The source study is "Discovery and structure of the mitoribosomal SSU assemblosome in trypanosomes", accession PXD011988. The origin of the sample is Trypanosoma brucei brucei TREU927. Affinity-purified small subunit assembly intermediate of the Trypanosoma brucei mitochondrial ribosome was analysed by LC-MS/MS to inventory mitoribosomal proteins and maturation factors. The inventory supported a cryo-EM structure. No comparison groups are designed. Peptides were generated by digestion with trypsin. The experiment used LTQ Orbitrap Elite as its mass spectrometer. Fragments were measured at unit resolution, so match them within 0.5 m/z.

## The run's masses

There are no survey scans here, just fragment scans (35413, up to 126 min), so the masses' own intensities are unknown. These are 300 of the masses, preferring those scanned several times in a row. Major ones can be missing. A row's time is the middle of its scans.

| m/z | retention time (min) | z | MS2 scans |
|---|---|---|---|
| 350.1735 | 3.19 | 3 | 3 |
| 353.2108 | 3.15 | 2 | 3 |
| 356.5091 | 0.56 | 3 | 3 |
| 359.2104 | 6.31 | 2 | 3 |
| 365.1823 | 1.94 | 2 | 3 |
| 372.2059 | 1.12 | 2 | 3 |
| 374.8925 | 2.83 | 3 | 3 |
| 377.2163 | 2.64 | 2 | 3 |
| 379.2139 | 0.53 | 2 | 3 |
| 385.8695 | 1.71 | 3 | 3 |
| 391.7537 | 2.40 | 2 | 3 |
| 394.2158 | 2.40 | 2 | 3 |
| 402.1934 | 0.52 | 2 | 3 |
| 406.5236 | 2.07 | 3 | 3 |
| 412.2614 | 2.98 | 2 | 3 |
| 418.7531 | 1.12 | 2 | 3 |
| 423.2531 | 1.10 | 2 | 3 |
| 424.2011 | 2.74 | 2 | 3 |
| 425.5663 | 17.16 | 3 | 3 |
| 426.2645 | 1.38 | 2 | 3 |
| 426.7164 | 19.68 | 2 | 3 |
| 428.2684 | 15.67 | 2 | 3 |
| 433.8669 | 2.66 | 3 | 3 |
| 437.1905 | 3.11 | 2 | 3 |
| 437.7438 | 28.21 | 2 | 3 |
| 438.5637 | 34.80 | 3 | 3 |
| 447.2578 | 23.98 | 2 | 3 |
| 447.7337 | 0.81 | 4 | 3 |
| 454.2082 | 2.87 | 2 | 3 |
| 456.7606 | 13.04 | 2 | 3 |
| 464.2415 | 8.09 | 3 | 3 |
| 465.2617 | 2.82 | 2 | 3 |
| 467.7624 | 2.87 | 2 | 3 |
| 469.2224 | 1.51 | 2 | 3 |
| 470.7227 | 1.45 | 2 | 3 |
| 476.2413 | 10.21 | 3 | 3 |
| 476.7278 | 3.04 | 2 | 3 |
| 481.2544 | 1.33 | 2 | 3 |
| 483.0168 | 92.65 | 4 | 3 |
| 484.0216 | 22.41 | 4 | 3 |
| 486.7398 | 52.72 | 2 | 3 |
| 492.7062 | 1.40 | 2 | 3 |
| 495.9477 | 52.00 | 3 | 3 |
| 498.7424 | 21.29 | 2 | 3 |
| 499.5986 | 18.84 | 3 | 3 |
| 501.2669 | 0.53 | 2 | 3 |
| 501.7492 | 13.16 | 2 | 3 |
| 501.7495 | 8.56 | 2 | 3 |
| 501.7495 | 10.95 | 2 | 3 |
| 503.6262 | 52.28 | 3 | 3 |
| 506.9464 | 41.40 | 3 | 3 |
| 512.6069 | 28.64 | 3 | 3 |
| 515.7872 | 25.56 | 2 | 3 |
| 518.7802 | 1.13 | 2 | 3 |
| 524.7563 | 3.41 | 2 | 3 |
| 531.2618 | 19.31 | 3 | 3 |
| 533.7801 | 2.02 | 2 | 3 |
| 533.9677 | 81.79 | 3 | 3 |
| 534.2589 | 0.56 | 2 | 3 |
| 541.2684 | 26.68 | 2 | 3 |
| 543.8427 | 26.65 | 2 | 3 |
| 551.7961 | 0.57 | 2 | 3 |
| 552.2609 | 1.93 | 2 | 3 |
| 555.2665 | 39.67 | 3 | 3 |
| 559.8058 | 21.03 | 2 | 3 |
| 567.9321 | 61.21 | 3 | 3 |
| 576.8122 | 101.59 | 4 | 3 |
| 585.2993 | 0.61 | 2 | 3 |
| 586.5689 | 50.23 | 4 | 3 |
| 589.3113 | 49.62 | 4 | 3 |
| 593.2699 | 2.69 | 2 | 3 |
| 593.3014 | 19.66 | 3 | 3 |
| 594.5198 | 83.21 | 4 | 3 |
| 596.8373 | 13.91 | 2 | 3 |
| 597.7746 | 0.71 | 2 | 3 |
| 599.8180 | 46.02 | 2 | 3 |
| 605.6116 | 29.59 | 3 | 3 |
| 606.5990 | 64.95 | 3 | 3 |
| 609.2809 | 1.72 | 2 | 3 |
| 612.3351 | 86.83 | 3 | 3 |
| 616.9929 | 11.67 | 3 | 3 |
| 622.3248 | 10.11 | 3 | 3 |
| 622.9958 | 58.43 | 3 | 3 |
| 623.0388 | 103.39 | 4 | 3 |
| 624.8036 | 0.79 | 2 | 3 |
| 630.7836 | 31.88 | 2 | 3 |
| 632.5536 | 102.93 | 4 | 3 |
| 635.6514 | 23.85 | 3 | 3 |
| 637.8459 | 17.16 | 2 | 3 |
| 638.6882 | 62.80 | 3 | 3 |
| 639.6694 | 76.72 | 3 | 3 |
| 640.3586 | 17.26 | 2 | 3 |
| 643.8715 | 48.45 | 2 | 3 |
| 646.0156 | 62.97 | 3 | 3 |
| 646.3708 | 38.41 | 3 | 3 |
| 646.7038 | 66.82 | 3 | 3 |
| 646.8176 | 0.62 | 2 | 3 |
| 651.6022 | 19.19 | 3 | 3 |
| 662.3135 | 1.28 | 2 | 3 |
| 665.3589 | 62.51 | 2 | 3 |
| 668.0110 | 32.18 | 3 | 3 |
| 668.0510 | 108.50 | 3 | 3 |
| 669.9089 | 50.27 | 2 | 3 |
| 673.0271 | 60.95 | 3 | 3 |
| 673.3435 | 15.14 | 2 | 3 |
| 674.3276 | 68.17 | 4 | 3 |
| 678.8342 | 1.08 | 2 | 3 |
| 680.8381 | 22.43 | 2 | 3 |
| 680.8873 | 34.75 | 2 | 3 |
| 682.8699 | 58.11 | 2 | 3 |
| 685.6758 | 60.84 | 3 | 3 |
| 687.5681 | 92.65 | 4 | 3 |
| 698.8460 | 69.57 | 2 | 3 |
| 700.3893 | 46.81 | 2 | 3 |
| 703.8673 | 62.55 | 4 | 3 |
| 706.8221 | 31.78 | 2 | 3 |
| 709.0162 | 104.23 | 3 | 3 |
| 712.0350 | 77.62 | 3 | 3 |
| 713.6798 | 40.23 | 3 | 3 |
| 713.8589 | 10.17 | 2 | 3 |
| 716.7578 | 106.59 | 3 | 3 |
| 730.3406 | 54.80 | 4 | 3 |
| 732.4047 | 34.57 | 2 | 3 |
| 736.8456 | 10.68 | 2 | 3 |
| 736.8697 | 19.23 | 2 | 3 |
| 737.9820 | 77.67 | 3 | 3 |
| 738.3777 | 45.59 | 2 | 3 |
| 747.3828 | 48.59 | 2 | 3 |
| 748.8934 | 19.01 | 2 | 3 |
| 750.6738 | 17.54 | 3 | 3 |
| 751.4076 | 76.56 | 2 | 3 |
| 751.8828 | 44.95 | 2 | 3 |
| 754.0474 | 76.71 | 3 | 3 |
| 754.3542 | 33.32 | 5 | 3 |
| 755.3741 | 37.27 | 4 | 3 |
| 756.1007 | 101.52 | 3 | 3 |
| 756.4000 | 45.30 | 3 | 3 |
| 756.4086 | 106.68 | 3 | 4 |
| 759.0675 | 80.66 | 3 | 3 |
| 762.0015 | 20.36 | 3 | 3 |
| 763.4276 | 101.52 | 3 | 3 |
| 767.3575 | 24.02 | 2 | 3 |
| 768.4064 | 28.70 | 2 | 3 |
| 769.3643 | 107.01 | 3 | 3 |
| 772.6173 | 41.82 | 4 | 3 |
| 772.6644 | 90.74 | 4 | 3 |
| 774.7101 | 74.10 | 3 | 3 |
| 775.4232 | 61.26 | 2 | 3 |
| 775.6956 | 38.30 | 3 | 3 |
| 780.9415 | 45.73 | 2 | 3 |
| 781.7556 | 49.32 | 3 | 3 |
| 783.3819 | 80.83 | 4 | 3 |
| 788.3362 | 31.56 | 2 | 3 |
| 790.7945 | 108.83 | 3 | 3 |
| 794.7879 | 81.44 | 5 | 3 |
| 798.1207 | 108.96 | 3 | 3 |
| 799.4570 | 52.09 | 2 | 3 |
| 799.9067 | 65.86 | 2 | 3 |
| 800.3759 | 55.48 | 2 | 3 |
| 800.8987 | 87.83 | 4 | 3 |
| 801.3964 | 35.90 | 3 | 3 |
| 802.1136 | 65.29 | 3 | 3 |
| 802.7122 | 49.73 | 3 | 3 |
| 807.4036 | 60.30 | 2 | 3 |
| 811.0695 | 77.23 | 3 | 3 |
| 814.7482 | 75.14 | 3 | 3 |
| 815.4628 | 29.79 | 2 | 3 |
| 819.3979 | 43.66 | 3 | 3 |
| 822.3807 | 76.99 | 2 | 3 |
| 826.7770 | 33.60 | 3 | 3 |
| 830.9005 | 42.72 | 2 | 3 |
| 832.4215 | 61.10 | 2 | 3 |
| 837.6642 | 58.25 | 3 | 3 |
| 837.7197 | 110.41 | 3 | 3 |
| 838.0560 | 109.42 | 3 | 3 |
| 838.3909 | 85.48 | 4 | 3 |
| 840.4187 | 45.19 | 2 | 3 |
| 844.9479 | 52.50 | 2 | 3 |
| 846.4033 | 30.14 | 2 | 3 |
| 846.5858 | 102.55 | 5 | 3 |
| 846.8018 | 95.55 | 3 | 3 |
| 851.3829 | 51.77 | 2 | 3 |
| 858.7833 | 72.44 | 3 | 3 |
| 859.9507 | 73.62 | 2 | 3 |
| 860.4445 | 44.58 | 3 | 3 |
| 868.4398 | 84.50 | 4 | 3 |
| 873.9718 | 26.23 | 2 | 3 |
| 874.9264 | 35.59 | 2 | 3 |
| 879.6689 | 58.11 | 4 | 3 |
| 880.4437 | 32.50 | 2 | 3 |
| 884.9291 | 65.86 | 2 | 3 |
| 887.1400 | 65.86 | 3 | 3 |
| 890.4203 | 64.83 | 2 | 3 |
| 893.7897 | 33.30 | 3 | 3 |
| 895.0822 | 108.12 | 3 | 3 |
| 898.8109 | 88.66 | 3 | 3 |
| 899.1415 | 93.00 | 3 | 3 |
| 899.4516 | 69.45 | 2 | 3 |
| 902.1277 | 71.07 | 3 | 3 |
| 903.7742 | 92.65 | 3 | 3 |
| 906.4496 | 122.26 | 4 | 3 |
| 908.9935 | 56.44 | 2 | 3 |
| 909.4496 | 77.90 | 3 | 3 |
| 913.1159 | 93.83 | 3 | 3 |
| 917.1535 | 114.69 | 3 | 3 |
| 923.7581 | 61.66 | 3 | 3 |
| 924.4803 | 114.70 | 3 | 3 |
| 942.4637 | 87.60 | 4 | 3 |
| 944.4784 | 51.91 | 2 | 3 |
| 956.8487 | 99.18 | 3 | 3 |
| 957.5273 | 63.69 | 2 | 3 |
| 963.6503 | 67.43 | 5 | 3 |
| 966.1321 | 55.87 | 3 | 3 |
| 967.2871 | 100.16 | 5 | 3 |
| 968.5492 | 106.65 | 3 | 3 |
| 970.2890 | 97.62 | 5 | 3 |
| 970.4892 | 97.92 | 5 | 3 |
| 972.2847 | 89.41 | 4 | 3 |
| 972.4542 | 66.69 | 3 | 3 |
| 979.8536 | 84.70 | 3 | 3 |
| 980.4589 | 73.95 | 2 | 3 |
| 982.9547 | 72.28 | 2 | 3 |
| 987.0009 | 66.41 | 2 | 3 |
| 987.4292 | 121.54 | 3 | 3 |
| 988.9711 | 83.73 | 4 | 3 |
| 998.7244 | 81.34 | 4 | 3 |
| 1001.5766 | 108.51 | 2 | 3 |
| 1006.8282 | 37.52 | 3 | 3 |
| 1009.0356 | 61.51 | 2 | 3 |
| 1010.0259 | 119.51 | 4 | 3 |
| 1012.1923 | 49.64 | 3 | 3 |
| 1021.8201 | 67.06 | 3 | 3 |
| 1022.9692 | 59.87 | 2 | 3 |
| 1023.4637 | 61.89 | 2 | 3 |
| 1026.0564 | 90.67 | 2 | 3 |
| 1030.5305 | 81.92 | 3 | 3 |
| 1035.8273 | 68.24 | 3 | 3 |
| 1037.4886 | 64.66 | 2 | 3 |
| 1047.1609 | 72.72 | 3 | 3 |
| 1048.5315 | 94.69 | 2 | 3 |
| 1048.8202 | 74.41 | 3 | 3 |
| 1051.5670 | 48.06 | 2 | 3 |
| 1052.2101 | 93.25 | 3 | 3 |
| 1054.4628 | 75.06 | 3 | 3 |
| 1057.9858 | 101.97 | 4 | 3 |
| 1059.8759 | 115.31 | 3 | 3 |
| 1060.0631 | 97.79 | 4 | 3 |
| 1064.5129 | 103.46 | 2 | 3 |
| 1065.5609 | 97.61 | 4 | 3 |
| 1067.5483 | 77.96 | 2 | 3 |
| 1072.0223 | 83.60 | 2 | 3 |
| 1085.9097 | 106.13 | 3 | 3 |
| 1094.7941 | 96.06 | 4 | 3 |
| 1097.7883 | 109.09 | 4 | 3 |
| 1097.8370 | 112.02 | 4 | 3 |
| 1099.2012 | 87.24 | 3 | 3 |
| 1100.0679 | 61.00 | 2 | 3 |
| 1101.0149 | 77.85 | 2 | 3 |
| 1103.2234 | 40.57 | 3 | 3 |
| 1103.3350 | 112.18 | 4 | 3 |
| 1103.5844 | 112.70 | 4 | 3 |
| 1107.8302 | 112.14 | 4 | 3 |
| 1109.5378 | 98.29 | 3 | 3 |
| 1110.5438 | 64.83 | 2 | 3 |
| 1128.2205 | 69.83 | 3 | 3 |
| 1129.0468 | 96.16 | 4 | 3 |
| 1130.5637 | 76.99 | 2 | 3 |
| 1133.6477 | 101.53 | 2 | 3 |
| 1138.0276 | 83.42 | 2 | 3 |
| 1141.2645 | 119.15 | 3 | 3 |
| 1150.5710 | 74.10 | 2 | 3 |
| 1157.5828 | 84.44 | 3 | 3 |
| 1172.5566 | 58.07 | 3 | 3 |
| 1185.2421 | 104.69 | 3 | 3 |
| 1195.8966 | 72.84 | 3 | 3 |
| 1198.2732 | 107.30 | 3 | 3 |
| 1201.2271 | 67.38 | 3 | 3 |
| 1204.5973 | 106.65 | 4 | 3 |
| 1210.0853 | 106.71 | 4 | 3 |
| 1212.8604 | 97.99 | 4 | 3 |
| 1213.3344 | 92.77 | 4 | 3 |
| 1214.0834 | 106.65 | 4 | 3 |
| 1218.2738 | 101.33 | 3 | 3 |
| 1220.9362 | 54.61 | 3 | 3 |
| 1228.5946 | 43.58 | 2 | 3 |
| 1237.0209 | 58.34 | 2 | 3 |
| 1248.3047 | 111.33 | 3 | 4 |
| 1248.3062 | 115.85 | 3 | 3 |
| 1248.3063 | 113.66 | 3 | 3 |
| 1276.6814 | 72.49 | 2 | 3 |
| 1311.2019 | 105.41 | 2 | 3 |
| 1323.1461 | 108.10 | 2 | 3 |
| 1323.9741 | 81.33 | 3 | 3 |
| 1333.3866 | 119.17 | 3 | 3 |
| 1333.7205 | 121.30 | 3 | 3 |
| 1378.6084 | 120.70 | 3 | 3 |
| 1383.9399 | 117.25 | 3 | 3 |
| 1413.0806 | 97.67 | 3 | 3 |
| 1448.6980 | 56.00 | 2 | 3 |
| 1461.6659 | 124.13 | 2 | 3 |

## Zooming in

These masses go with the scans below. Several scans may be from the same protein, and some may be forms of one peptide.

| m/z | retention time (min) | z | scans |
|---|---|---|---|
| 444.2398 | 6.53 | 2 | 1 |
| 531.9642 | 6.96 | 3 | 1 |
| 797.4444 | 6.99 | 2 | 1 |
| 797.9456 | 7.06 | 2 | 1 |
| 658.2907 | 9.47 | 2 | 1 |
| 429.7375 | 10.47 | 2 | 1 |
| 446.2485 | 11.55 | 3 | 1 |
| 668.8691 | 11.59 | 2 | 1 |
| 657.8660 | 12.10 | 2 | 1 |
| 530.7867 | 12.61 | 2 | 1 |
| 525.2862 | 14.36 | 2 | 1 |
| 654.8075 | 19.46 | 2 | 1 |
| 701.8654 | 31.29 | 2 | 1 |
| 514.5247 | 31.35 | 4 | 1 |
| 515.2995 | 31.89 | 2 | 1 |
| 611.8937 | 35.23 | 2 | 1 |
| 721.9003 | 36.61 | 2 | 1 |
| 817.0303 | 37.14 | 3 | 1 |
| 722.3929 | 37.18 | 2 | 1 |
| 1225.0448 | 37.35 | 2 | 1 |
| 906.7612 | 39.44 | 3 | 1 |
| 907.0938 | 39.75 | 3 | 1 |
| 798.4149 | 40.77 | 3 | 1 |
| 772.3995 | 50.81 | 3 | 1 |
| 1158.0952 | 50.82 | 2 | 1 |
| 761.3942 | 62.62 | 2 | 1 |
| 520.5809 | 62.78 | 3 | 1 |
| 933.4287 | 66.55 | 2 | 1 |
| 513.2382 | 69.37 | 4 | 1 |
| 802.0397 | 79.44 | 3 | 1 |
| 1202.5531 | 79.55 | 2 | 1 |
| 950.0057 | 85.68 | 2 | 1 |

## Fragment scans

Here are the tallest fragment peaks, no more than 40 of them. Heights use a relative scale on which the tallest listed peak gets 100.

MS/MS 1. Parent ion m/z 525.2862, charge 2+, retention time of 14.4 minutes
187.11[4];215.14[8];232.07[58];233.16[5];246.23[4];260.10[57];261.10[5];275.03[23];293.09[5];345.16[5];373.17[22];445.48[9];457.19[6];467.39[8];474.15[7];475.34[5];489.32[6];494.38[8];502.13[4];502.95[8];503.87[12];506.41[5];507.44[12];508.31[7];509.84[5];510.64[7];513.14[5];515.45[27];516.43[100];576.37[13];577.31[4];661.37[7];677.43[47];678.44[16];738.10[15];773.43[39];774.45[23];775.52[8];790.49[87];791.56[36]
Call: C(+57.02)VITSQTLK
Reliability: almost certain
Protein: FAD-binding domain-containing protein (Tb08.10K10.850, Q57YQ3)
Labelled peaks:
* 232.07 = a2+
* 260.10 = b2+
* 345.16 = a3+
* 373.17 = b3+
* 445.48 = y8++
* 474.15 = b4+
* 489.32 = y4+
* 516.43 = prec-H2O++
* 576.37 = y5+
* 577.31 = y5+ isotope
* 661.37 = a6+
* 677.43 = y6+
* 678.44 = y6+ isotope
* 773.43 = y7-NH3+ or b7-NH3+
* 790.49 = y7+
* 791.56 = y7+ isotope

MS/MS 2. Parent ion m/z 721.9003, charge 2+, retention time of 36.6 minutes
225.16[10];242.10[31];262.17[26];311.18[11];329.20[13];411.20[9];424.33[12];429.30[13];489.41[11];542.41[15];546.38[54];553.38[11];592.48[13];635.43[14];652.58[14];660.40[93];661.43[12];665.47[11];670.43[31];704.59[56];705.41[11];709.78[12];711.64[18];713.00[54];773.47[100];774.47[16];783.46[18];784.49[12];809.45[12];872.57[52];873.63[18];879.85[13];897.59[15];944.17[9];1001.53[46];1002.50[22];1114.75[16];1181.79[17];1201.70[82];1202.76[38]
Call: IQSLEVLNGNISR
Reliability: almost certain
Protein: C2 domain-containing protein (Tb04.29M18.770, Q583I5)
Labelled peaks:
* 225.16 = b2-NH3+
* 242.10 = b2+
* 262.17 = y2+
* 311.18 = b3-H2O+
* 329.20 = b3+
* 424.33 = b4-H2O+
* 489.41 = y4+
* 546.38 = y5+
* 553.38 = b5-H2O+
* 592.48 = y11-H2O++
* 660.40 = y6+
* 661.43 = y6+ isotope
* 665.47 = y12++
* 670.43 = b6+
* 713.00 = prec-H2O++
* 773.47 = y7+
* 774.47 = y7+ isotope
* 783.46 = b7+
* 872.57 = y8+
* 873.63 = y8+ isotope
* 897.59 = b8+
* 1001.53 = y9+
* 1002.50 = y9+ isotope
* 1114.75 = y10+
* 1181.79 = b11+
* 1201.70 = y11+
* 1202.76 = y11+ isotope

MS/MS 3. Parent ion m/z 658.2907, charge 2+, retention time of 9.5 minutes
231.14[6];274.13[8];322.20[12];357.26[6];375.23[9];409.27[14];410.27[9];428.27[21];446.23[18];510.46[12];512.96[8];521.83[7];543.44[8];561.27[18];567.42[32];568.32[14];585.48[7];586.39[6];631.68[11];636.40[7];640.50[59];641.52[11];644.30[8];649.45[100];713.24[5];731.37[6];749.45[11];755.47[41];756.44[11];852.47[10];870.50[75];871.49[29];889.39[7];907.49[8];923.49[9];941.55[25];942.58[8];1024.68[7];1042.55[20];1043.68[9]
Call: SGETADTSGTSFR
Reliability: almost certain
Protein: C2 domain-containing protein (Tb04.29M18.770, Q583I5)
Labelled peaks:
* 274.13 = b3+
* 322.20 = y2+
* 357.26 = b4-H2O+
* 375.23 = b4+
* 409.27 = y3+
* 428.27 = b5-H2O+
* 446.23 = b5+
* 510.46 = y4+
* 512.96 = y10-H2O++
* 521.83 = y10++
* 543.44 = b6-H2O+
* 561.27 = b6+
* 567.42 = y5+
* 568.32 = y5+ isotope
* 636.40 = y6-H2O+
* 644.30 = b7-H2O+
* 649.45 = prec-H2O++
* 731.37 = b8-H2O+
* 749.45 = b8+
* 755.47 = y7+
* 756.44 = y7+ isotope
* 852.47 = y8-H2O+
* 870.50 = y8+
* 871.49 = y8+ isotope
* 889.39 = b10-H2O+
* 907.49 = b10+
* 923.49 = y9-H2O+
* 941.55 = y9+
* 942.58 = y9+ isotope
* 1024.68 = y10-H2O+
* 1042.55 = y10+
* 1043.68 = y10+ isotope

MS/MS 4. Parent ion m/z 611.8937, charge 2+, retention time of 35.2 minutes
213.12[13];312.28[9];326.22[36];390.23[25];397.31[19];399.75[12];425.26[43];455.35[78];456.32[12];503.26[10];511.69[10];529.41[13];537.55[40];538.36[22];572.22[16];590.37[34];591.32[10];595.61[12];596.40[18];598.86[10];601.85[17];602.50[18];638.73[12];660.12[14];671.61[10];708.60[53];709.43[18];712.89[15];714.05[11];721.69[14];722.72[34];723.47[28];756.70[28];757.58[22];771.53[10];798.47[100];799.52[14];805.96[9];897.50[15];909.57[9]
Call: VLIVPATTPAIK
Reliability: about even
Protein: FAD-binding domain-containing protein (Tb08.10K10.850, Q57YQ3), if the peptide is right
Labelled peaks:
* 213.12 = b2+
* 326.22 = b3+
* 397.31 = a4+
* 399.75 = y8++
* 425.26 = b4+
* 529.41 = y5+
* 798.47 = y8+
* 799.52 = y8+ isotope
* 897.50 = y9+

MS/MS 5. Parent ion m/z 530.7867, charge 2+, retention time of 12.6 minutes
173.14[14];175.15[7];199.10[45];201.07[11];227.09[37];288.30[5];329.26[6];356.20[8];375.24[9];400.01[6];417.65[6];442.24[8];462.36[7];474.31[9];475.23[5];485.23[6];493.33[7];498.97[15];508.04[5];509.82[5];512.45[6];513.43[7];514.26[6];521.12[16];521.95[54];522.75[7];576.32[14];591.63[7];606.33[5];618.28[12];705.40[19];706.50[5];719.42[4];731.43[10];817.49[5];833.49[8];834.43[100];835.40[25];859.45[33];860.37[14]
Call: LIEENSSLR
Reliability: almost certain
Protein: C2 domain-containing protein (Tb04.29M18.770, Q583I5)
Labelled peaks:
* 175.15 = y1+
* 199.10 = a2+
* 227.09 = b2+
* 288.30 = y2+
* 356.20 = b3+
* 375.24 = y3+
* 417.65 = y7++
* 462.36 = y4+
* 474.31 = y8++
* 485.23 = b4+
* 521.95 = prec-H2O++
* 576.32 = y5+
* 705.40 = y6+
* 706.50 = y6+ isotope
* 817.49 = y7-NH3+
* 834.43 = y7+
* 835.40 = y7+ isotope

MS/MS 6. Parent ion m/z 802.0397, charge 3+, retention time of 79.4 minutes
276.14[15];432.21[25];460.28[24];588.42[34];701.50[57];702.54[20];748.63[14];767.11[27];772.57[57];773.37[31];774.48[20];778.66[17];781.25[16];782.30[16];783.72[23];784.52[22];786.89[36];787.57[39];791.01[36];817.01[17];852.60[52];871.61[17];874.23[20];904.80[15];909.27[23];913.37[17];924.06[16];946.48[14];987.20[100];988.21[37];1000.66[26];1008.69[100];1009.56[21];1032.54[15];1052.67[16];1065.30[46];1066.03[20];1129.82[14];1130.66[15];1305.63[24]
Call: NADMPEDMQSDAVEVALQALEK
Reliability: almost certain
Protein: Dynein light chain (Tb11.0845, Q4FKD8)
Labelled peaks:
* 276.14 = y2+
* 432.21 = b4+
* 460.28 = y4+
* 588.42 = y5+
* 701.50 = y6+
* 702.54 = y6+ isotope
* 772.57 = y7+
* 852.60 = b16++
* 871.61 = y8+
* 874.23 = y16++
* 909.27 = b17++
* 987.20 = y18++
* 1000.66 = y9+
* 1008.69 = b19++
* 1032.54 = b9+
* 1052.67 = y19++
* 1065.30 = b20++
* 1129.82 = b21++
* 1305.63 = b12+

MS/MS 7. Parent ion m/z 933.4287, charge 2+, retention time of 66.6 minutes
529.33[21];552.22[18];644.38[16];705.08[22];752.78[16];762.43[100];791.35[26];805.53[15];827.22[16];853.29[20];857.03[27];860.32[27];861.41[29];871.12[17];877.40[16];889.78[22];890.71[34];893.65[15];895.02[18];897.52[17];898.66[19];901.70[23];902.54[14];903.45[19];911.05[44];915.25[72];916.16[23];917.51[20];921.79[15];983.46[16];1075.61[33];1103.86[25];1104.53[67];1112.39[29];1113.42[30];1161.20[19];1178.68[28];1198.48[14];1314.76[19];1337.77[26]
Call: (+42.01)-MQQVDFGQQPIFDDR
Reliability: highly likely
Protein: C2 domain-containing protein (Tb04.29M18.770, Q583I5)
Labelled peaks:
* 529.33 = b4+
* 552.22 = y4+
* 644.38 = b5+
* 762.43 = y6+
* 791.35 = b6+
* 890.71 = y7+
* 1075.61 = y9+
* 1104.53 = b9+
* 1314.76 = b11+
* 1337.77 = y11+

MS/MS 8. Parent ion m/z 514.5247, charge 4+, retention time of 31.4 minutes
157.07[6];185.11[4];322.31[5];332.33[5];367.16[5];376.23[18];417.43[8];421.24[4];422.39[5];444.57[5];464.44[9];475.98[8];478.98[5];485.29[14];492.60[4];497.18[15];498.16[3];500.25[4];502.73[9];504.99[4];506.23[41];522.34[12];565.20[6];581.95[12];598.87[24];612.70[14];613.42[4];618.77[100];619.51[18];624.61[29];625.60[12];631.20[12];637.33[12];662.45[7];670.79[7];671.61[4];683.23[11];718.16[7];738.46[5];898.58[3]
Call: AIQHQLDSFKHEVTVFR
Reliability: almost certain
Protein: C2 domain-containing protein (Tb04.29M18.770, Q583I5)
Labelled peaks:
* 185.11 = b2+
* 322.31 = y2+
* 417.43 = y10+++
* 421.24 = y3+
* 506.23 = b13-H2O+++
* 522.34 = y4+
* 581.95 = y9++ or y14+++
* 618.77 = y15-H2O+++ or y15-NH3+++
* 624.61 = y15+++
* 683.23 = y11++
* 718.16 = b12++

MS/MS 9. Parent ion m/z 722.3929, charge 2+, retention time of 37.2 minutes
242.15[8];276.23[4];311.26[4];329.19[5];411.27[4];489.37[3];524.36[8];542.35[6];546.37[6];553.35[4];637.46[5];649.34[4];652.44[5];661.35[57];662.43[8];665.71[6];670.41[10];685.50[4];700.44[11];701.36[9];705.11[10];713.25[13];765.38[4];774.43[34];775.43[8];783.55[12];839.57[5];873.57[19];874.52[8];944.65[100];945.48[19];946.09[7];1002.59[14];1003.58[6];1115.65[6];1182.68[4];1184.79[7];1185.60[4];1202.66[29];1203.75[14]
Against scan 2, the neutral mass is about 0.99 Da heavier. Shared peaks include that scan's b2+, b3+, b6+, b7+, y4+ and y5+.
Call: IQSLEVLN(+0.98)GNISR
Reliability: almost certain
Protein: C2 domain-containing protein (Tb04.29M18.770, Q583I5)
Labelled peaks:
* 242.15 = b2+
* 311.26 = b3-H2O+
* 329.19 = b3+
* 489.37 = y4+
* 546.37 = y5+
* 553.35 = b5-H2O+
* 652.44 = b6-H2O+
* 661.35 = y6+
* 662.43 = y6+ isotope
* 670.41 = b6+
* 713.25 = prec-H2O++
* 765.38 = b7-H2O+
* 774.43 = y7+
* 775.43 = y7+ isotope
* 783.55 = b7+
* 873.57 = y8+
* 874.52 = y8+ isotope
* 1002.59 = y9+
* 1003.58 = y9+ isotope
* 1115.65 = y10+
* 1182.68 = b11+
* 1184.79 = y11-H2O+
* 1202.66 = y11+
* 1203.75 = y11+ isotope

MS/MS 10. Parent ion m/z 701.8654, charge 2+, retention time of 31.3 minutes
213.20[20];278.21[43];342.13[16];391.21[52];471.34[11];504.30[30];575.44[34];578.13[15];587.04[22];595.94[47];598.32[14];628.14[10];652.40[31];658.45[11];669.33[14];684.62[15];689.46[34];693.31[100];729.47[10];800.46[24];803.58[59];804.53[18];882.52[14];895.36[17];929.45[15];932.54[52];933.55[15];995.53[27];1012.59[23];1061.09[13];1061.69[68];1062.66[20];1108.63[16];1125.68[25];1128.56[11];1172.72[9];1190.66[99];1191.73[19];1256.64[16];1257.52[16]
Call: VLEEENNALLMK
Reliability: almost certain
Protein: C2 domain-containing protein (Tb04.29M18.770, Q583I5)
Labelled peaks:
* 213.20 = b2+
* 278.21 = y2+
* 342.13 = b3+
* 391.21 = y3+
* 471.34 = b4+
* 504.30 = y4+
* 575.44 = y5+
* 587.04 = y10-H2O++
* 595.94 = y10++
* 652.40 = y11++
* 689.46 = y6+
* 693.31 = prec-H2O++
* 800.46 = a7+
* 803.58 = y7+
* 804.53 = y7+ isotope
* 882.52 = b8-NH3+
* 932.54 = y8+
* 933.55 = y8+ isotope
* 995.53 = b9-NH3+
* 1012.59 = b9+
* 1061.69 = y9+
* 1062.66 = y9+ isotope
* 1108.63 = b10-NH3+
* 1125.68 = b10+
* 1190.66 = y10+
* 1191.73 = y10+ isotope
* 1256.64 = b11+
* 1257.52 = b11+ isotope

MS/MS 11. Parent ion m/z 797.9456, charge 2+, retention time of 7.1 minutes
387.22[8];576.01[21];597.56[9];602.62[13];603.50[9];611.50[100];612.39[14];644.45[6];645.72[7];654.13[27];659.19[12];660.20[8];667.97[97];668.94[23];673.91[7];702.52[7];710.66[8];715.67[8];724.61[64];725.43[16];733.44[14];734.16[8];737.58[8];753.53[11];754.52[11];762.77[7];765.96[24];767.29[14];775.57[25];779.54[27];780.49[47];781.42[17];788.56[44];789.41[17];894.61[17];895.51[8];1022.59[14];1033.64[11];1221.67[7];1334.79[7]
Call: TRGSNQHLQQALLK picked at isotope +1
Reliability: almost certain
Protein: C2 domain-containing protein (Tb04.29M18.770, Q583I5)
Labelled peaks:
* 576.01 = b10++
* 611.50 = b11++
* 644.45 = b6+
* 667.97 = b12++
* 724.61 = b13++
* 788.56 = prec-H2O++
* 894.61 = b8+
* 895.51 = b8+ isotope
* 1022.59 = b9+
* 1221.67 = b11+
* 1334.79 = b12+

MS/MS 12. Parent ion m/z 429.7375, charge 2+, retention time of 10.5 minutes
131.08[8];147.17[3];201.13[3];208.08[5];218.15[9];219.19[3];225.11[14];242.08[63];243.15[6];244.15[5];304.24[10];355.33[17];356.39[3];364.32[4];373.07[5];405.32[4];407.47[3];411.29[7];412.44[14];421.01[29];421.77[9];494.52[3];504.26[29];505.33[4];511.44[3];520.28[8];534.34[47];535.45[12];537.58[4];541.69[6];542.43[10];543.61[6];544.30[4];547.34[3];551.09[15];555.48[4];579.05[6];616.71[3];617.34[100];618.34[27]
Call: LQLAEER
Reliability: about even
Protein: C2 domain-containing protein (Tb04.29M18.770, Q583I5), if the peptide is right
Labelled peaks:
* 225.11 = b2-NH3+
* 242.08 = b2+
* 304.24 = y2+
* 355.33 = b3+
* 356.39 = b3+ isotope
* 421.01 = prec-H2O++
* 504.26 = y4+
* 505.33 = y4+ isotope
* 555.48 = b5+
* 617.34 = y5+
* 618.34 = y5+ isotope

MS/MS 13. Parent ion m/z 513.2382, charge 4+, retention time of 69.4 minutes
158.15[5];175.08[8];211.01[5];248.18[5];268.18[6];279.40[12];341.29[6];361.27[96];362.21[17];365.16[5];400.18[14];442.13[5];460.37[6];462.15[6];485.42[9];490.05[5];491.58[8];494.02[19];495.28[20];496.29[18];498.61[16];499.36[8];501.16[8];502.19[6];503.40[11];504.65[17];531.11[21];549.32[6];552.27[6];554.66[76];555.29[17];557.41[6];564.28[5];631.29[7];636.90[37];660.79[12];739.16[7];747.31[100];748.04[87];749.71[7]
Call: none found

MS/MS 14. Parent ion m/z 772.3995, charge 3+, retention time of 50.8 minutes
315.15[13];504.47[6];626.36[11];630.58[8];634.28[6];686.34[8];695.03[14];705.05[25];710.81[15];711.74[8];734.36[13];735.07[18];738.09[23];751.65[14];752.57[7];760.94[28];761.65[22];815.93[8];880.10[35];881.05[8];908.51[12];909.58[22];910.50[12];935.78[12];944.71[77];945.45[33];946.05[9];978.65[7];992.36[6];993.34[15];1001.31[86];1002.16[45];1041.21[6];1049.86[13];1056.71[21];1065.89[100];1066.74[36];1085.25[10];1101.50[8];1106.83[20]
Call: NAELEEQLHEVQHQWLLAK
Reliability: almost certain
Protein: C2 domain-containing protein (Tb04.29M18.770, Q583I5)
Labelled peaks:
* 315.15 = b3+
* 626.36 = y10++
* 630.58 = y5+
* 686.34 = b6+
* 695.03 = y11++
* 710.81 = b12++ or y17+++
* 751.65 = y12++
* 815.93 = y13++
* 880.10 = y14++
* 909.58 = b8-H2O+
* 910.50 = b8-H2O+ isotope
* 944.71 = y15++
* 993.34 = b16++
* 1001.31 = y16++
* 1049.86 = b17++
* 1056.71 = y17-H2O++
* 1065.89 = y17++
* 1085.25 = b18++
* 1101.50 = y18++

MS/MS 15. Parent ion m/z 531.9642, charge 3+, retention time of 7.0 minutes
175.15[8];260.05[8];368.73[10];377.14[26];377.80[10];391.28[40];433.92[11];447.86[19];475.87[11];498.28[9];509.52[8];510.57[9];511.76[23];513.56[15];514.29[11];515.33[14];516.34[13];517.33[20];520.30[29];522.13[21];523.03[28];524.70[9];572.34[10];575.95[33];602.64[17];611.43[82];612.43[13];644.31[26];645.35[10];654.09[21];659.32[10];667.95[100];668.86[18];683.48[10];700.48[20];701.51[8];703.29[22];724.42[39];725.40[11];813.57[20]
Call: TRGSNQHLQQALLK
Reliability: almost certain
Protein: C2 domain-containing protein (Tb04.29M18.770, Q583I5)
Labelled peaks:
* 260.05 = y2+
* 391.28 = b7++
* 447.86 = b8++
* 475.87 = y8++
* 498.28 = b5-H2O+ or y13+++
* 511.76 = b9++
* 572.34 = y5+
* 575.95 = b10++
* 611.43 = b11++
* 644.31 = b6+
* 645.35 = b6+ isotope
* 667.95 = b12++
* 683.48 = y6-NH3+
* 700.48 = y6+
* 701.51 = y6+ isotope
* 724.42 = b13++
* 813.57 = y7+

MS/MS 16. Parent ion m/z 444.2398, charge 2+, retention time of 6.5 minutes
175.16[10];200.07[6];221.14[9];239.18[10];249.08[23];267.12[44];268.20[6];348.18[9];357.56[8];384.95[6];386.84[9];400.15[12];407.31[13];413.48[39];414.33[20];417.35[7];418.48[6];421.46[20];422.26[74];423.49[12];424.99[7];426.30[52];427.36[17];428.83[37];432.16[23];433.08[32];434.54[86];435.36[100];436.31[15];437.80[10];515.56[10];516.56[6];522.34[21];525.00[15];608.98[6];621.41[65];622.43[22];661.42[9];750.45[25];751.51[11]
Call: HEVTVFR
Reliability: highly likely
Protein: C2 domain-containing protein (Tb04.29M18.770, Q583I5)
Labelled peaks:
* 175.16 = y1+
* 239.18 = a2+
* 249.08 = b2-H2O+
* 267.12 = b2+
* 348.18 = b3-H2O+
* 435.36 = prec-H2O++
* 522.34 = y4+
* 621.41 = y5+
* 622.43 = y5+ isotope
* 750.45 = y6+
* 751.51 = y6+ isotope

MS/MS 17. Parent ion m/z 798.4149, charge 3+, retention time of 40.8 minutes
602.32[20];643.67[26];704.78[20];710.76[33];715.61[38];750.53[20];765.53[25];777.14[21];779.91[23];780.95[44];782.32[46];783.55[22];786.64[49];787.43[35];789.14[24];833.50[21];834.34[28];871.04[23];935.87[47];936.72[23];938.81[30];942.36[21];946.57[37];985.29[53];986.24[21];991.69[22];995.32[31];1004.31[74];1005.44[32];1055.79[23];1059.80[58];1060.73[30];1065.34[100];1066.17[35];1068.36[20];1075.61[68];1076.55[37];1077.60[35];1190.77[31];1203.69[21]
Call: GSNQHLQQALLKEDIAELEEK
Reliability: almost certain
Protein: C2 domain-containing protein (Tb04.29M18.770, Q583I5)
Labelled peaks:
* 602.32 = y10++
* 715.61 = y12++
* 765.53 = b7+
* 782.32 = b14++
* 935.87 = y16++
* 938.81 = b17++
* 946.57 = y8+
* 995.32 = b18++
* 1004.31 = y17++
* 1059.80 = b19++
* 1068.36 = y18++
* 1075.61 = y9+
* 1076.55 = y9+ isotope
* 1190.77 = b11+
* 1203.69 = y10+

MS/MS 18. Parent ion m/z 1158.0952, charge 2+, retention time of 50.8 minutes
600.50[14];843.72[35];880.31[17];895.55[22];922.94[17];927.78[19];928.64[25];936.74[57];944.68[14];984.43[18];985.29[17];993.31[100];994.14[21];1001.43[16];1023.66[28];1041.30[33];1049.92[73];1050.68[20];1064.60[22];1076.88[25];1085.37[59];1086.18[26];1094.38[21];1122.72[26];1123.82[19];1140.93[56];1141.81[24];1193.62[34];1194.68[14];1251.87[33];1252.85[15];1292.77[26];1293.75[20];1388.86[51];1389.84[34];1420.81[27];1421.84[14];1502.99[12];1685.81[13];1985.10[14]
Same neutral mass as scan 14, in a different charge state and at about the same time. The peaks in common include scan 14's b16++, b17++, b18++, y14++, y15++ and y16++.
Call: NAELEEQLHEVQHQWLLAK
Reliability: almost certain
Protein: C2 domain-containing protein (Tb04.29M18.770, Q583I5)
Labelled peaks:
* 843.72 = b14++
* 880.31 = y14++
* 895.55 = y7+
* 936.74 = b15++
* 944.68 = y15++
* 993.31 = b16++
* 1001.43 = y16++
* 1023.66 = y8+
* 1049.92 = b17++
* 1064.60 = b9+
* 1085.37 = b18++
* 1122.72 = y9+
* 1123.82 = y9+ isotope
* 1193.62 = b10+
* 1194.68 = b10+ isotope
* 1251.87 = y10+
* 1252.85 = y10+ isotope
* 1292.77 = b11+
* 1293.75 = b11+ isotope
* 1388.86 = y11+
* 1389.84 = y11+ isotope
* 1420.81 = b12+
* 1421.84 = b12+ isotope
* 1685.81 = b14+
* 1985.10 = b16+

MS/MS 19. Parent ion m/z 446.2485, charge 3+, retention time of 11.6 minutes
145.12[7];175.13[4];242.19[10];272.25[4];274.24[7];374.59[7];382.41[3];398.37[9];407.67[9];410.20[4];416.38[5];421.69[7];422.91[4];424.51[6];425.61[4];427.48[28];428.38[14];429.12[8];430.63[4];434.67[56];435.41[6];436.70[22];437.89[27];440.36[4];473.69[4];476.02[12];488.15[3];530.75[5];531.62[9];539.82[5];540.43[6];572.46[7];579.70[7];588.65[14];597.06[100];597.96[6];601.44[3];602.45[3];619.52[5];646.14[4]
Call: GSNQHLQQALLK
Reliability: highly likely
Protein: C2 domain-containing protein (Tb04.29M18.770, Q583I5)
Labelled peaks:
* 145.12 = b2+
* 242.19 = y2-H2O+ or b3-NH3+
* 398.37 = y10+++ or y7-H2O++
* 407.67 = y7++
* 427.48 = y11+++ or y4-NH3+
* 476.02 = y8++
* 572.46 = y5+
* 597.06 = y10++

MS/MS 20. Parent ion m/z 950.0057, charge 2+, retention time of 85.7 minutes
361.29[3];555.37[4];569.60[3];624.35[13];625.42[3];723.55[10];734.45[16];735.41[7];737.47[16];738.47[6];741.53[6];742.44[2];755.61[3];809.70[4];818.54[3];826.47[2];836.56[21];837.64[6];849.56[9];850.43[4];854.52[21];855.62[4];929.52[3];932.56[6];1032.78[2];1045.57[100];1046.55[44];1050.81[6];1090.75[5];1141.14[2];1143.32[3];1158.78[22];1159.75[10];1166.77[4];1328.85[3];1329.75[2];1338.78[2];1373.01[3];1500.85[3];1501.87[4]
Call: VSVLGDGLLPVDPFEWR
Reliability: highly likely
Protein: FAD-binding domain-containing protein (Tb08.10K10.850, Q57YQ3)
Labelled peaks:
* 361.29 = y2+
* 723.55 = b8-H2O+
* 734.45 = y5+
* 735.41 = y5+ isotope
* 741.53 = b8+
* 742.44 = b8+ isotope
* 836.56 = b9-H2O+
* 837.64 = b9-H2O+ isotope
* 849.56 = y6+
* 850.43 = y6+ isotope
* 854.52 = b9+
* 855.62 = b9+ isotope
* 1032.78 = b11-H2O+
* 1045.57 = y8+
* 1046.55 = y8+ isotope
* 1050.81 = b11+
* 1158.78 = y9+
* 1159.75 = y9+ isotope
* 1328.85 = y11+
* 1329.75 = y11+ isotope
* 1500.85 = y13+

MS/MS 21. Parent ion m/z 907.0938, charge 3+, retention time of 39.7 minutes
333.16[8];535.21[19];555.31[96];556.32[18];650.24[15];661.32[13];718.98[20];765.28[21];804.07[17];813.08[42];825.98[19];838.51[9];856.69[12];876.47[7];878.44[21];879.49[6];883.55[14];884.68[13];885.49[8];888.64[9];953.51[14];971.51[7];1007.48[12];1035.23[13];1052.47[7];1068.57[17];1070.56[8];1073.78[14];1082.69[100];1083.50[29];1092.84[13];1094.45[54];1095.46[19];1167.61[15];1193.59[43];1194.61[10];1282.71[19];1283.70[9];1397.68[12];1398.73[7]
Call: LRLGDPSVDDVDDKVSEIDDSDASR picked at isotope +1
Reliability: almost certain
Protein: C2 domain-containing protein (Tb04.29M18.770, Q583I5)
Labelled peaks:
* 333.16 = y3+
* 535.21 = y5+
* 555.31 = b5+
* 556.32 = b5+ isotope
* 650.24 = y6+
* 661.32 = y12++
* 718.98 = y13++
* 765.28 = y7+
* 804.07 = b15-H2O++
* 813.08 = b15++
* 825.98 = y15++
* 838.51 = b8+
* 856.69 = b16++
* 878.44 = y8+
* 879.49 = y8+ isotope
* 883.55 = y16++
* 953.51 = b9+
* 1007.48 = y9+
* 1035.23 = b19++
* 1068.57 = b10+
* 1082.69 = y20++
* 1092.84 = b20++
* 1094.45 = y10+
* 1095.46 = y10+ isotope
* 1167.61 = b11+
* 1193.59 = y11+ or b22++
* 1282.71 = b12+
* 1283.70 = b12+ isotope
* 1397.68 = b13+
* 1398.73 = b13+ isotope

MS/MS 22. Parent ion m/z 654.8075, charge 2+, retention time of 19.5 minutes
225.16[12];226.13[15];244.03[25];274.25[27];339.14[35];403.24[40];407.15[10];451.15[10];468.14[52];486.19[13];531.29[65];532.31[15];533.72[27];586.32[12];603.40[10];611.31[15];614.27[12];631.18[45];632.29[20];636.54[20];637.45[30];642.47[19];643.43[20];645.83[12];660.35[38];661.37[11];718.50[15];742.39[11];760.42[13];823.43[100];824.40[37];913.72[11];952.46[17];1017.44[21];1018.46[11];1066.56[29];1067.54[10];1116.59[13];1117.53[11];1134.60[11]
Call: ELNEYEQEVR
Reliability: almost certain
Protein: C2 domain-containing protein (Tb04.29M18.770, Q583I5)
Labelled peaks:
* 225.16 = b2-H2O+
* 226.13 = b2-NH3+
* 274.25 = y2+
* 339.14 = b3-H2O+
* 403.24 = y3+
* 468.14 = b4-H2O+
* 486.19 = b4+
* 531.29 = y4+
* 532.31 = y4+ isotope
* 533.72 = y8++
* 645.83 = prec-H2O++
* 660.35 = y5+
* 661.37 = y5+ isotope
* 760.42 = b6-H2O+
* 823.43 = y6+
* 824.40 = y6+ isotope
* 952.46 = y7+
* 1017.44 = b8-H2O+
* 1066.56 = y8+
* 1067.54 = y8+ isotope
* 1116.59 = b9-H2O+
* 1134.60 = b9+

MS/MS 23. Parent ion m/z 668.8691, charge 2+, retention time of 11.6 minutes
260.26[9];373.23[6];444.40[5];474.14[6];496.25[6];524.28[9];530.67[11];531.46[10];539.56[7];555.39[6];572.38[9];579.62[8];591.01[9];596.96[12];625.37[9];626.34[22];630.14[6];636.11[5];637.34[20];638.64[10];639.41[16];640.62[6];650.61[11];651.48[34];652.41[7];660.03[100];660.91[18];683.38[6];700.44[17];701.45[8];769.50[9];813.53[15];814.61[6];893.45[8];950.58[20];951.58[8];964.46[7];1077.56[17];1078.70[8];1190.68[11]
Against scan 15, this peptide measures about 257.15 Da lighter. The peaks in common include that scan's y2+, y5+, y6+ and y7+.
Call: GSNQHLQQALLK
Reliability: almost certain
Protein: C2 domain-containing protein (Tb04.29M18.770, Q583I5)
Labelled peaks:
* 260.26 = y2+
* 373.23 = y3+
* 444.40 = y4+
* 496.25 = a5+
* 524.28 = b5+
* 555.39 = y5-NH3+
* 572.38 = y5+
* 596.96 = y10++
* 637.34 = b6+
* 660.03 = prec-H2O++
* 683.38 = y6-NH3+
* 700.44 = y6+
* 701.45 = y6+ isotope
* 813.53 = y7+
* 814.61 = y7+ isotope
* 893.45 = b8+
* 950.58 = y8+
* 951.58 = y8+ isotope
* 964.46 = b9+
* 1077.56 = b10+
* 1078.70 = y9+
* 1190.68 = b11+

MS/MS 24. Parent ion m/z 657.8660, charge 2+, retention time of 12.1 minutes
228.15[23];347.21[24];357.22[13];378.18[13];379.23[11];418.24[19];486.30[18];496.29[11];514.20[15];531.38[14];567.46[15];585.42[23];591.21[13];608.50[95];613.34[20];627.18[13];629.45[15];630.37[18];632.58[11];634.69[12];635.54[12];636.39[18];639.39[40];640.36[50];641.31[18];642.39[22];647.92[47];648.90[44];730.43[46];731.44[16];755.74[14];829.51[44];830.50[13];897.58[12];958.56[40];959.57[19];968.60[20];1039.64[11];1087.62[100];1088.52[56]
Call: VKEEVAQLAAEK
Reliability: almost certain
Protein: Transmembrane protein (Tb07.29K4.730, Q57VR0)
Labelled peaks:
* 228.15 = b2+
* 347.21 = y3+
* 357.22 = b3+
* 418.24 = y4+
* 486.30 = b4+
* 531.38 = y5+
* 567.46 = b5-H2O+
* 585.42 = b5+
* 608.50 = y11++
* 639.39 = b6-NH3+
* 642.39 = y6-NH3+
* 730.43 = y7+
* 731.44 = y7+ isotope
* 829.51 = y8+
* 830.50 = y8+ isotope
* 897.58 = b8+
* 958.56 = y9+
* 959.57 = y9+ isotope
* 968.60 = b9+
* 1039.64 = b10+
* 1087.62 = y10+
* 1088.52 = y10+ isotope

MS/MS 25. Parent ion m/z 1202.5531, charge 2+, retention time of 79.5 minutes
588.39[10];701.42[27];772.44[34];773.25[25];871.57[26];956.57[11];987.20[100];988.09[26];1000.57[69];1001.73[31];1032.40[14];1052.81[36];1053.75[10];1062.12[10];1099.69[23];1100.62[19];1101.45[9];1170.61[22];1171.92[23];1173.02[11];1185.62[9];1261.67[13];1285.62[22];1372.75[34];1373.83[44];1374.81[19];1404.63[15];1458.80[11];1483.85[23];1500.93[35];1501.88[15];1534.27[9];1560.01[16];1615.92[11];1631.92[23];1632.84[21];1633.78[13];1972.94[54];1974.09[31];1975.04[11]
Same neutral mass as scan 6, at another charge and at about the same time. Recurring here: scan 6's b9+, y5+, y6+, y7+, y8+, y9+, y18++ and y19++.
Call: NADMPEDMQSDAVEVALQALEK
Reliability: almost certain
Protein: Dynein light chain (Tb11.0845, Q4FKD8)
Labelled peaks:
* 588.39 = y5+
* 701.42 = y6+
* 772.44 = y7+
* 773.25 = b7+
* 871.57 = y8+
* 987.20 = y18++
* 1000.57 = y9+
* 1001.73 = y9+ isotope
* 1032.40 = b9+
* 1052.81 = y19++
* 1099.69 = y10+
* 1100.62 = y10+ isotope
* 1170.61 = y11+
* 1285.62 = y12+
* 1372.75 = y13+
* 1404.63 = b13+
* 1483.85 = y14-NH3+
* 1500.93 = y14+
* 1501.88 = y14+ isotope
* 1631.92 = y15+
* 1632.84 = y15+ isotope
* 1972.94 = y18+
* 1974.09 = y18+ isotope

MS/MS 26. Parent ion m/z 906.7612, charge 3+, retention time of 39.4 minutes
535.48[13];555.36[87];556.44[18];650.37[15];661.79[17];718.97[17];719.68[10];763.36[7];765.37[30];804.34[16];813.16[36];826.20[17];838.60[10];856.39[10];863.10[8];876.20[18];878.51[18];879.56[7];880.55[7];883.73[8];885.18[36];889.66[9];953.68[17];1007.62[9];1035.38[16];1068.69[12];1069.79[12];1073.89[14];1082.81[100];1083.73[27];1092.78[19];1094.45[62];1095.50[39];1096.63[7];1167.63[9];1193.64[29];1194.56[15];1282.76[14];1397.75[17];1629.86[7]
Call: LRLGDPSVDDVDDKVSEIDDSDASR
Reliability: almost certain
Protein: C2 domain-containing protein (Tb04.29M18.770, Q583I5)
Labelled peaks:
* 555.36 = b5+
* 556.44 = b5+ isotope
* 650.37 = y6+
* 661.79 = y12++
* 718.97 = y13++
* 763.36 = b14++
* 765.37 = y7+
* 813.16 = b15++
* 826.20 = y15++
* 838.60 = b8+
* 856.39 = b16++
* 878.51 = y8+
* 879.56 = y8+ isotope
* 883.73 = y16++
* 953.68 = b9+
* 1007.62 = y9+
* 1035.38 = b19++
* 1068.69 = b10+
* 1082.81 = y20++
* 1092.78 = b20++
* 1094.45 = y10+
* 1095.50 = y10+ isotope
* 1167.63 = b11+
* 1193.64 = y11+
* 1194.56 = y11+ isotope
* 1282.76 = b12+
* 1397.75 = b13+

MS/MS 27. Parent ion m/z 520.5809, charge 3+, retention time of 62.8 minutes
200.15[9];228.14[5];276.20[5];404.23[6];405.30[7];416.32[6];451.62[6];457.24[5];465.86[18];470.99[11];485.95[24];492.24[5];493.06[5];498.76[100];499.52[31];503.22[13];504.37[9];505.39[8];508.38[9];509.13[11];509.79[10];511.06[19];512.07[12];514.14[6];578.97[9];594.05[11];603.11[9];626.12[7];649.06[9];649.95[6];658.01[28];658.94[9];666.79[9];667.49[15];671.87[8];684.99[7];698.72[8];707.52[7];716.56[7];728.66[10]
Call: NLQDYEELLASVK with a calcium ion in place of two protons (+37.947 Da) (unlocalised)
Reliability: about even
Protein: C2 domain-containing protein (Tb04.29M18.770, Q583I5), if the peptide is right
Labelled peaks:
* 200.15 = a2+
* 404.23 = y4+
* 465.86 = b7++
* 492.24 = b4-NH3+
* 509.13 = b4+
* 578.97 = b9++
* 603.11 = y10++
* 649.06 = b11-H2O++
* 658.01 = b11++ or y11-H2O++
* 666.79 = y11++
* 707.52 = b12++

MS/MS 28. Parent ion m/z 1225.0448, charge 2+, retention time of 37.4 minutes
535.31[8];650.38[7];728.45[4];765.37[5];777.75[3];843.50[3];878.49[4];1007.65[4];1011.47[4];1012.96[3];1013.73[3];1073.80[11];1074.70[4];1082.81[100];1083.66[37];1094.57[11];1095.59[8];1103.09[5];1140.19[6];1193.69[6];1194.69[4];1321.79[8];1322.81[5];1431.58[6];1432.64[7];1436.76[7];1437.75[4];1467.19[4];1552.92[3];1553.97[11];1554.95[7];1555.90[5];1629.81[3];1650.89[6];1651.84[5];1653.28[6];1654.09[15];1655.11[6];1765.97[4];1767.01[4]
Against scan 26, the neutral mass is about 269.19 Da lighter. Recurring here: that scan's y6+, y7+, y8+, y9+, y10+, y11+ and y20++.
Call: LGDPSVDDVDDKVSEIDDSDASR
Reliability: almost certain
Protein: C2 domain-containing protein (Tb04.29M18.770, Q583I5)
Labelled peaks:
* 535.31 = y5+
* 650.38 = y6+
* 765.37 = y7+
* 878.49 = y8+
* 1007.65 = y9+
* 1073.80 = y20-H2O++
* 1082.81 = y20++
* 1094.57 = y10+
* 1095.59 = y10+ isotope
* 1140.19 = y21++
* 1193.69 = y11+
* 1194.69 = y11+ isotope
* 1321.79 = y12+
* 1322.81 = y12+ isotope
* 1436.76 = y13+
* 1437.75 = y13+ isotope
* 1553.97 = b15-H2O+
* 1554.95 = b15-H2O+ isotope
* 1650.89 = y15+
* 1651.84 = y15+ isotope
* 1765.97 = y16+
* 1767.01 = y16+ isotope

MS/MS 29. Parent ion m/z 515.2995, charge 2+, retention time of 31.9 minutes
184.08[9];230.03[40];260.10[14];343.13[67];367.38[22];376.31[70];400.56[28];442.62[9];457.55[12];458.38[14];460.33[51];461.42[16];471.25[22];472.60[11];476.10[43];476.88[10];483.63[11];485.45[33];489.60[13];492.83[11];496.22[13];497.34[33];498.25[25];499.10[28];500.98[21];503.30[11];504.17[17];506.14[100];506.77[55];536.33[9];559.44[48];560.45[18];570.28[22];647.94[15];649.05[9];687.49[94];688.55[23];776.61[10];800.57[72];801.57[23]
Call: NDLQVSLLK
Reliability: almost certain
Protein: C2 domain-containing protein (Tb04.29M18.770, Q583I5)
Labelled peaks:
* 230.03 = b2+
* 260.10 = y2+
* 343.13 = b3+
* 458.38 = y8++
* 460.33 = y4+
* 461.42 = y4+ isotope
* 471.25 = b4+
* 506.14 = prec-H2O++
* 559.44 = y5+
* 560.45 = y5+ isotope
* 570.28 = b5+
* 687.49 = y6+
* 688.55 = y6+ isotope
* 800.57 = y7+
* 801.57 = y7+ isotope

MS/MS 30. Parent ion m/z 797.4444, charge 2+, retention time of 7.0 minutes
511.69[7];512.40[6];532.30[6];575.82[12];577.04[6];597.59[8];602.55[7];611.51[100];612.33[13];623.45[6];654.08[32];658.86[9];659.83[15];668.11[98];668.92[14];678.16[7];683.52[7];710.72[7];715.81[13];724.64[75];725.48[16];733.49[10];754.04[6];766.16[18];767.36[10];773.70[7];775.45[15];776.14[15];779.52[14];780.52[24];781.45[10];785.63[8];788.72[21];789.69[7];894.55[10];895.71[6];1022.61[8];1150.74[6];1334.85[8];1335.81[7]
Same neutral mass as scan 15, at another charge and at about the same time. The peaks in common include that scan's b10++, b11++, b12++ and b13++.
Call: TRGSNQHLQQALLK
Reliability: almost certain
Protein: C2 domain-containing protein (Tb04.29M18.770, Q583I5)
Labelled peaks:
* 575.82 = b10++
* 611.51 = b11++
* 668.11 = b12++
* 683.52 = y6-NH3+
* 724.64 = b13++
* 788.72 = prec-H2O++
* 894.55 = b8+
* 895.71 = b8+ isotope
* 1022.61 = b9+
* 1150.74 = b10+
* 1334.85 = b12+
* 1335.81 = b12+ isotope

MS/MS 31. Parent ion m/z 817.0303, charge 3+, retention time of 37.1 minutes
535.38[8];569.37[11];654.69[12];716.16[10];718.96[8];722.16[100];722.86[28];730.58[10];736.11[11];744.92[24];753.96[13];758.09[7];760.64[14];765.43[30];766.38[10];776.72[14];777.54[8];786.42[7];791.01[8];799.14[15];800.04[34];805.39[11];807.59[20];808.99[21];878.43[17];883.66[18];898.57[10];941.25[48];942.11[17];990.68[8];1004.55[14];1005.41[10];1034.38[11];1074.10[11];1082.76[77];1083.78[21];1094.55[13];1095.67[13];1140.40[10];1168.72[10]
The same neutral mass as scan 28, in a different charge state and at about the same time. Shared peaks include scan 28's y5+, y7+, y8+, y10+, y20++ and y21++.
Call: LGDPSVDDVDDKVSEIDDSDASR
Reliability: almost certain
Protein: C2 domain-containing protein (Tb04.29M18.770, Q583I5)
Labelled peaks:
* 535.38 = y5+
* 569.37 = b6+
* 718.96 = y13++
* 722.16 = b14++ or y20+++
* 765.43 = y7+
* 766.38 = y7+ isotope
* 776.72 = y14++
* 786.42 = b15++
* 878.43 = y8+
* 883.66 = y16++
* 898.57 = b9+
* 941.25 = y17++
* 990.68 = y18++
* 1082.76 = y20++
* 1094.55 = y10+
* 1140.40 = y21++
* 1168.72 = y22++

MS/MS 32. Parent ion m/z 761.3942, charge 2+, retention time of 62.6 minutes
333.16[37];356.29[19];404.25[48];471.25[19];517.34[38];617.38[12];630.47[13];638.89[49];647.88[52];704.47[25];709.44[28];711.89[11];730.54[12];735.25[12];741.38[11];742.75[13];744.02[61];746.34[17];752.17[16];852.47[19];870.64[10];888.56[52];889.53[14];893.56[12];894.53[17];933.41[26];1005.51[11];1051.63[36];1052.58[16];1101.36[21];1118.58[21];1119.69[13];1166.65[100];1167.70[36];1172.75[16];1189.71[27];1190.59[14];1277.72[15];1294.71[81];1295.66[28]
Call: NLQDYEELLASVK
Reliability: almost certain
Protein: C2 domain-containing protein (Tb04.29M18.770, Q583I5)
Labelled peaks:
* 333.16 = y3+
* 356.29 = b3+
* 404.25 = y4+
* 471.25 = b4+
* 517.34 = y5+
* 617.38 = b5-NH3+
* 630.47 = y6+
* 647.88 = y11++
* 704.47 = y12++
* 746.34 = b6-NH3+
* 870.64 = y8-H2O+
* 888.56 = y8+
* 889.53 = y8+ isotope
* 1005.51 = b8+
* 1051.63 = y9+
* 1052.58 = y9+ isotope
* 1118.58 = b9+
* 1119.69 = b9+ isotope
* 1166.65 = y10+
* 1167.70 = y10+ isotope
* 1189.71 = b10+
* 1190.59 = b10+ isotope
* 1277.72 = y11-NH3+
* 1294.71 = y11+
* 1295.66 = y11+ isotope

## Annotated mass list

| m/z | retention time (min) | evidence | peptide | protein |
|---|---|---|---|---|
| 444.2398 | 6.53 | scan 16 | HEVTVFR | Tb04.29M18.770 |
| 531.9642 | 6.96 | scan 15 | TRGSNQHLQQALLK | Tb04.29M18.770 |
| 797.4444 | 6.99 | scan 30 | TRGSNQHLQQALLK | Tb04.29M18.770 |
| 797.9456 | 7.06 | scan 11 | TRGSNQHLQQALLK picked at isotope +1 | Tb04.29M18.770 |
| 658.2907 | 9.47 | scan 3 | SGETADTSGTSFR | Tb04.29M18.770 |
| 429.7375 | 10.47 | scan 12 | LQLAEER (uncertain) | Tb04.29M18.770, if the peptide is right |
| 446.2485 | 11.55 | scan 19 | GSNQHLQQALLK | Tb04.29M18.770 |
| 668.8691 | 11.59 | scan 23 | GSNQHLQQALLK | Tb04.29M18.770 |
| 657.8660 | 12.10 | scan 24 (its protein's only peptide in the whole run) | VKEEVAQLAAEK | Tb07.29K4.730 (rests on one peptide) |
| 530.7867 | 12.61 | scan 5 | LIEENSSLR | Tb04.29M18.770 |
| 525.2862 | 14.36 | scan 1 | C(+57.02)VITSQTLK | Tb08.10K10.850 |
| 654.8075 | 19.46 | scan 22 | ELNEYEQEVR | Tb04.29M18.770 |
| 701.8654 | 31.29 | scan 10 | VLEEENNALLMK | Tb04.29M18.770 |
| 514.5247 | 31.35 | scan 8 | AIQHQLDSFKHEVTVFR | Tb04.29M18.770 |
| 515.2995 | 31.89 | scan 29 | NDLQVSLLK | Tb04.29M18.770 |
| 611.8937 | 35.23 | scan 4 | VLIVPATTPAIK (uncertain) | Tb08.10K10.850, if the peptide is right |
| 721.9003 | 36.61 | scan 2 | IQSLEVLNGNISR | Tb04.29M18.770 |
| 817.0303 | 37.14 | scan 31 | LGDPSVDDVDDKVSEIDDSDASR | Tb04.29M18.770 |
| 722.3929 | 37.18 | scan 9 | IQSLEVLN(+0.98)GNISR | Tb04.29M18.770 |
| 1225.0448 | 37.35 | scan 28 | LGDPSVDDVDDKVSEIDDSDASR | Tb04.29M18.770 |
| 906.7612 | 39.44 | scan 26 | LRLGDPSVDDVDDKVSEIDDSDASR | Tb04.29M18.770 |
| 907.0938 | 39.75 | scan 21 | LRLGDPSVDDVDDKVSEIDDSDASR picked at isotope +1 | Tb04.29M18.770 |
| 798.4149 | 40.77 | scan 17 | GSNQHLQQALLKEDIAELEEK | Tb04.29M18.770 |
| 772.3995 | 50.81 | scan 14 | NAELEEQLHEVQHQWLLAK | Tb04.29M18.770 |
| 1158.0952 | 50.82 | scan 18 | NAELEEQLHEVQHQWLLAK | Tb04.29M18.770 |
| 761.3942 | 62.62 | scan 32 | NLQDYEELLASVK | Tb04.29M18.770 |
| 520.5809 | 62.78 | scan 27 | NLQDYEELLASVK plus a calcium ion in place of two protons (+37.947 Da), site not determined (only a guess) | Tb04.29M18.770, if the peptide is right |
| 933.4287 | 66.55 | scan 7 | (+42.01)-MQQVDFGQQPIFDDR | Tb04.29M18.770 |
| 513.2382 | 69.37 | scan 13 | unlabelled | - |
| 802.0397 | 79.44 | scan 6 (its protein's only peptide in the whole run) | NADMPEDMQSDAVEVALQALEK | Dynein light chain (Q4FKD8) (rests on one peptide) |
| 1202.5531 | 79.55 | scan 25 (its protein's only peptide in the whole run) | NADMPEDMQSDAVEVALQALEK | Dynein light chain (Q4FKD8) (rests on one peptide) |
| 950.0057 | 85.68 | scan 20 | VSVLGDGLLPVDPFEWR | Tb08.10K10.850 |

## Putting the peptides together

- Scans 1 and 20: 2 peptides of FAD-binding domain-containing protein (Tb08.10K10.850, Q57YQ3). These scans cover residues 77-85 and 313-329 of its 410 residues. Scan 4 may belong here too.
- Scans 2, 3, 5, 7, 8, 9, 10, 11, 14, 15, 16, 17, 18, 19, 21, 22, 23, 26, 28, 29, 30, 31 and 32: 16 peptides of C2 domain-containing protein (Tb04.29M18.770, Q583I5). These scans cover residues 1-15, 36-45, 72-83, 86-98, 104-112, 146-154, 157-175, 185-197, 213-235, 278-294, 306-330 and 334-346 of its 906 residues. Scans 12 and 27 may belong here too.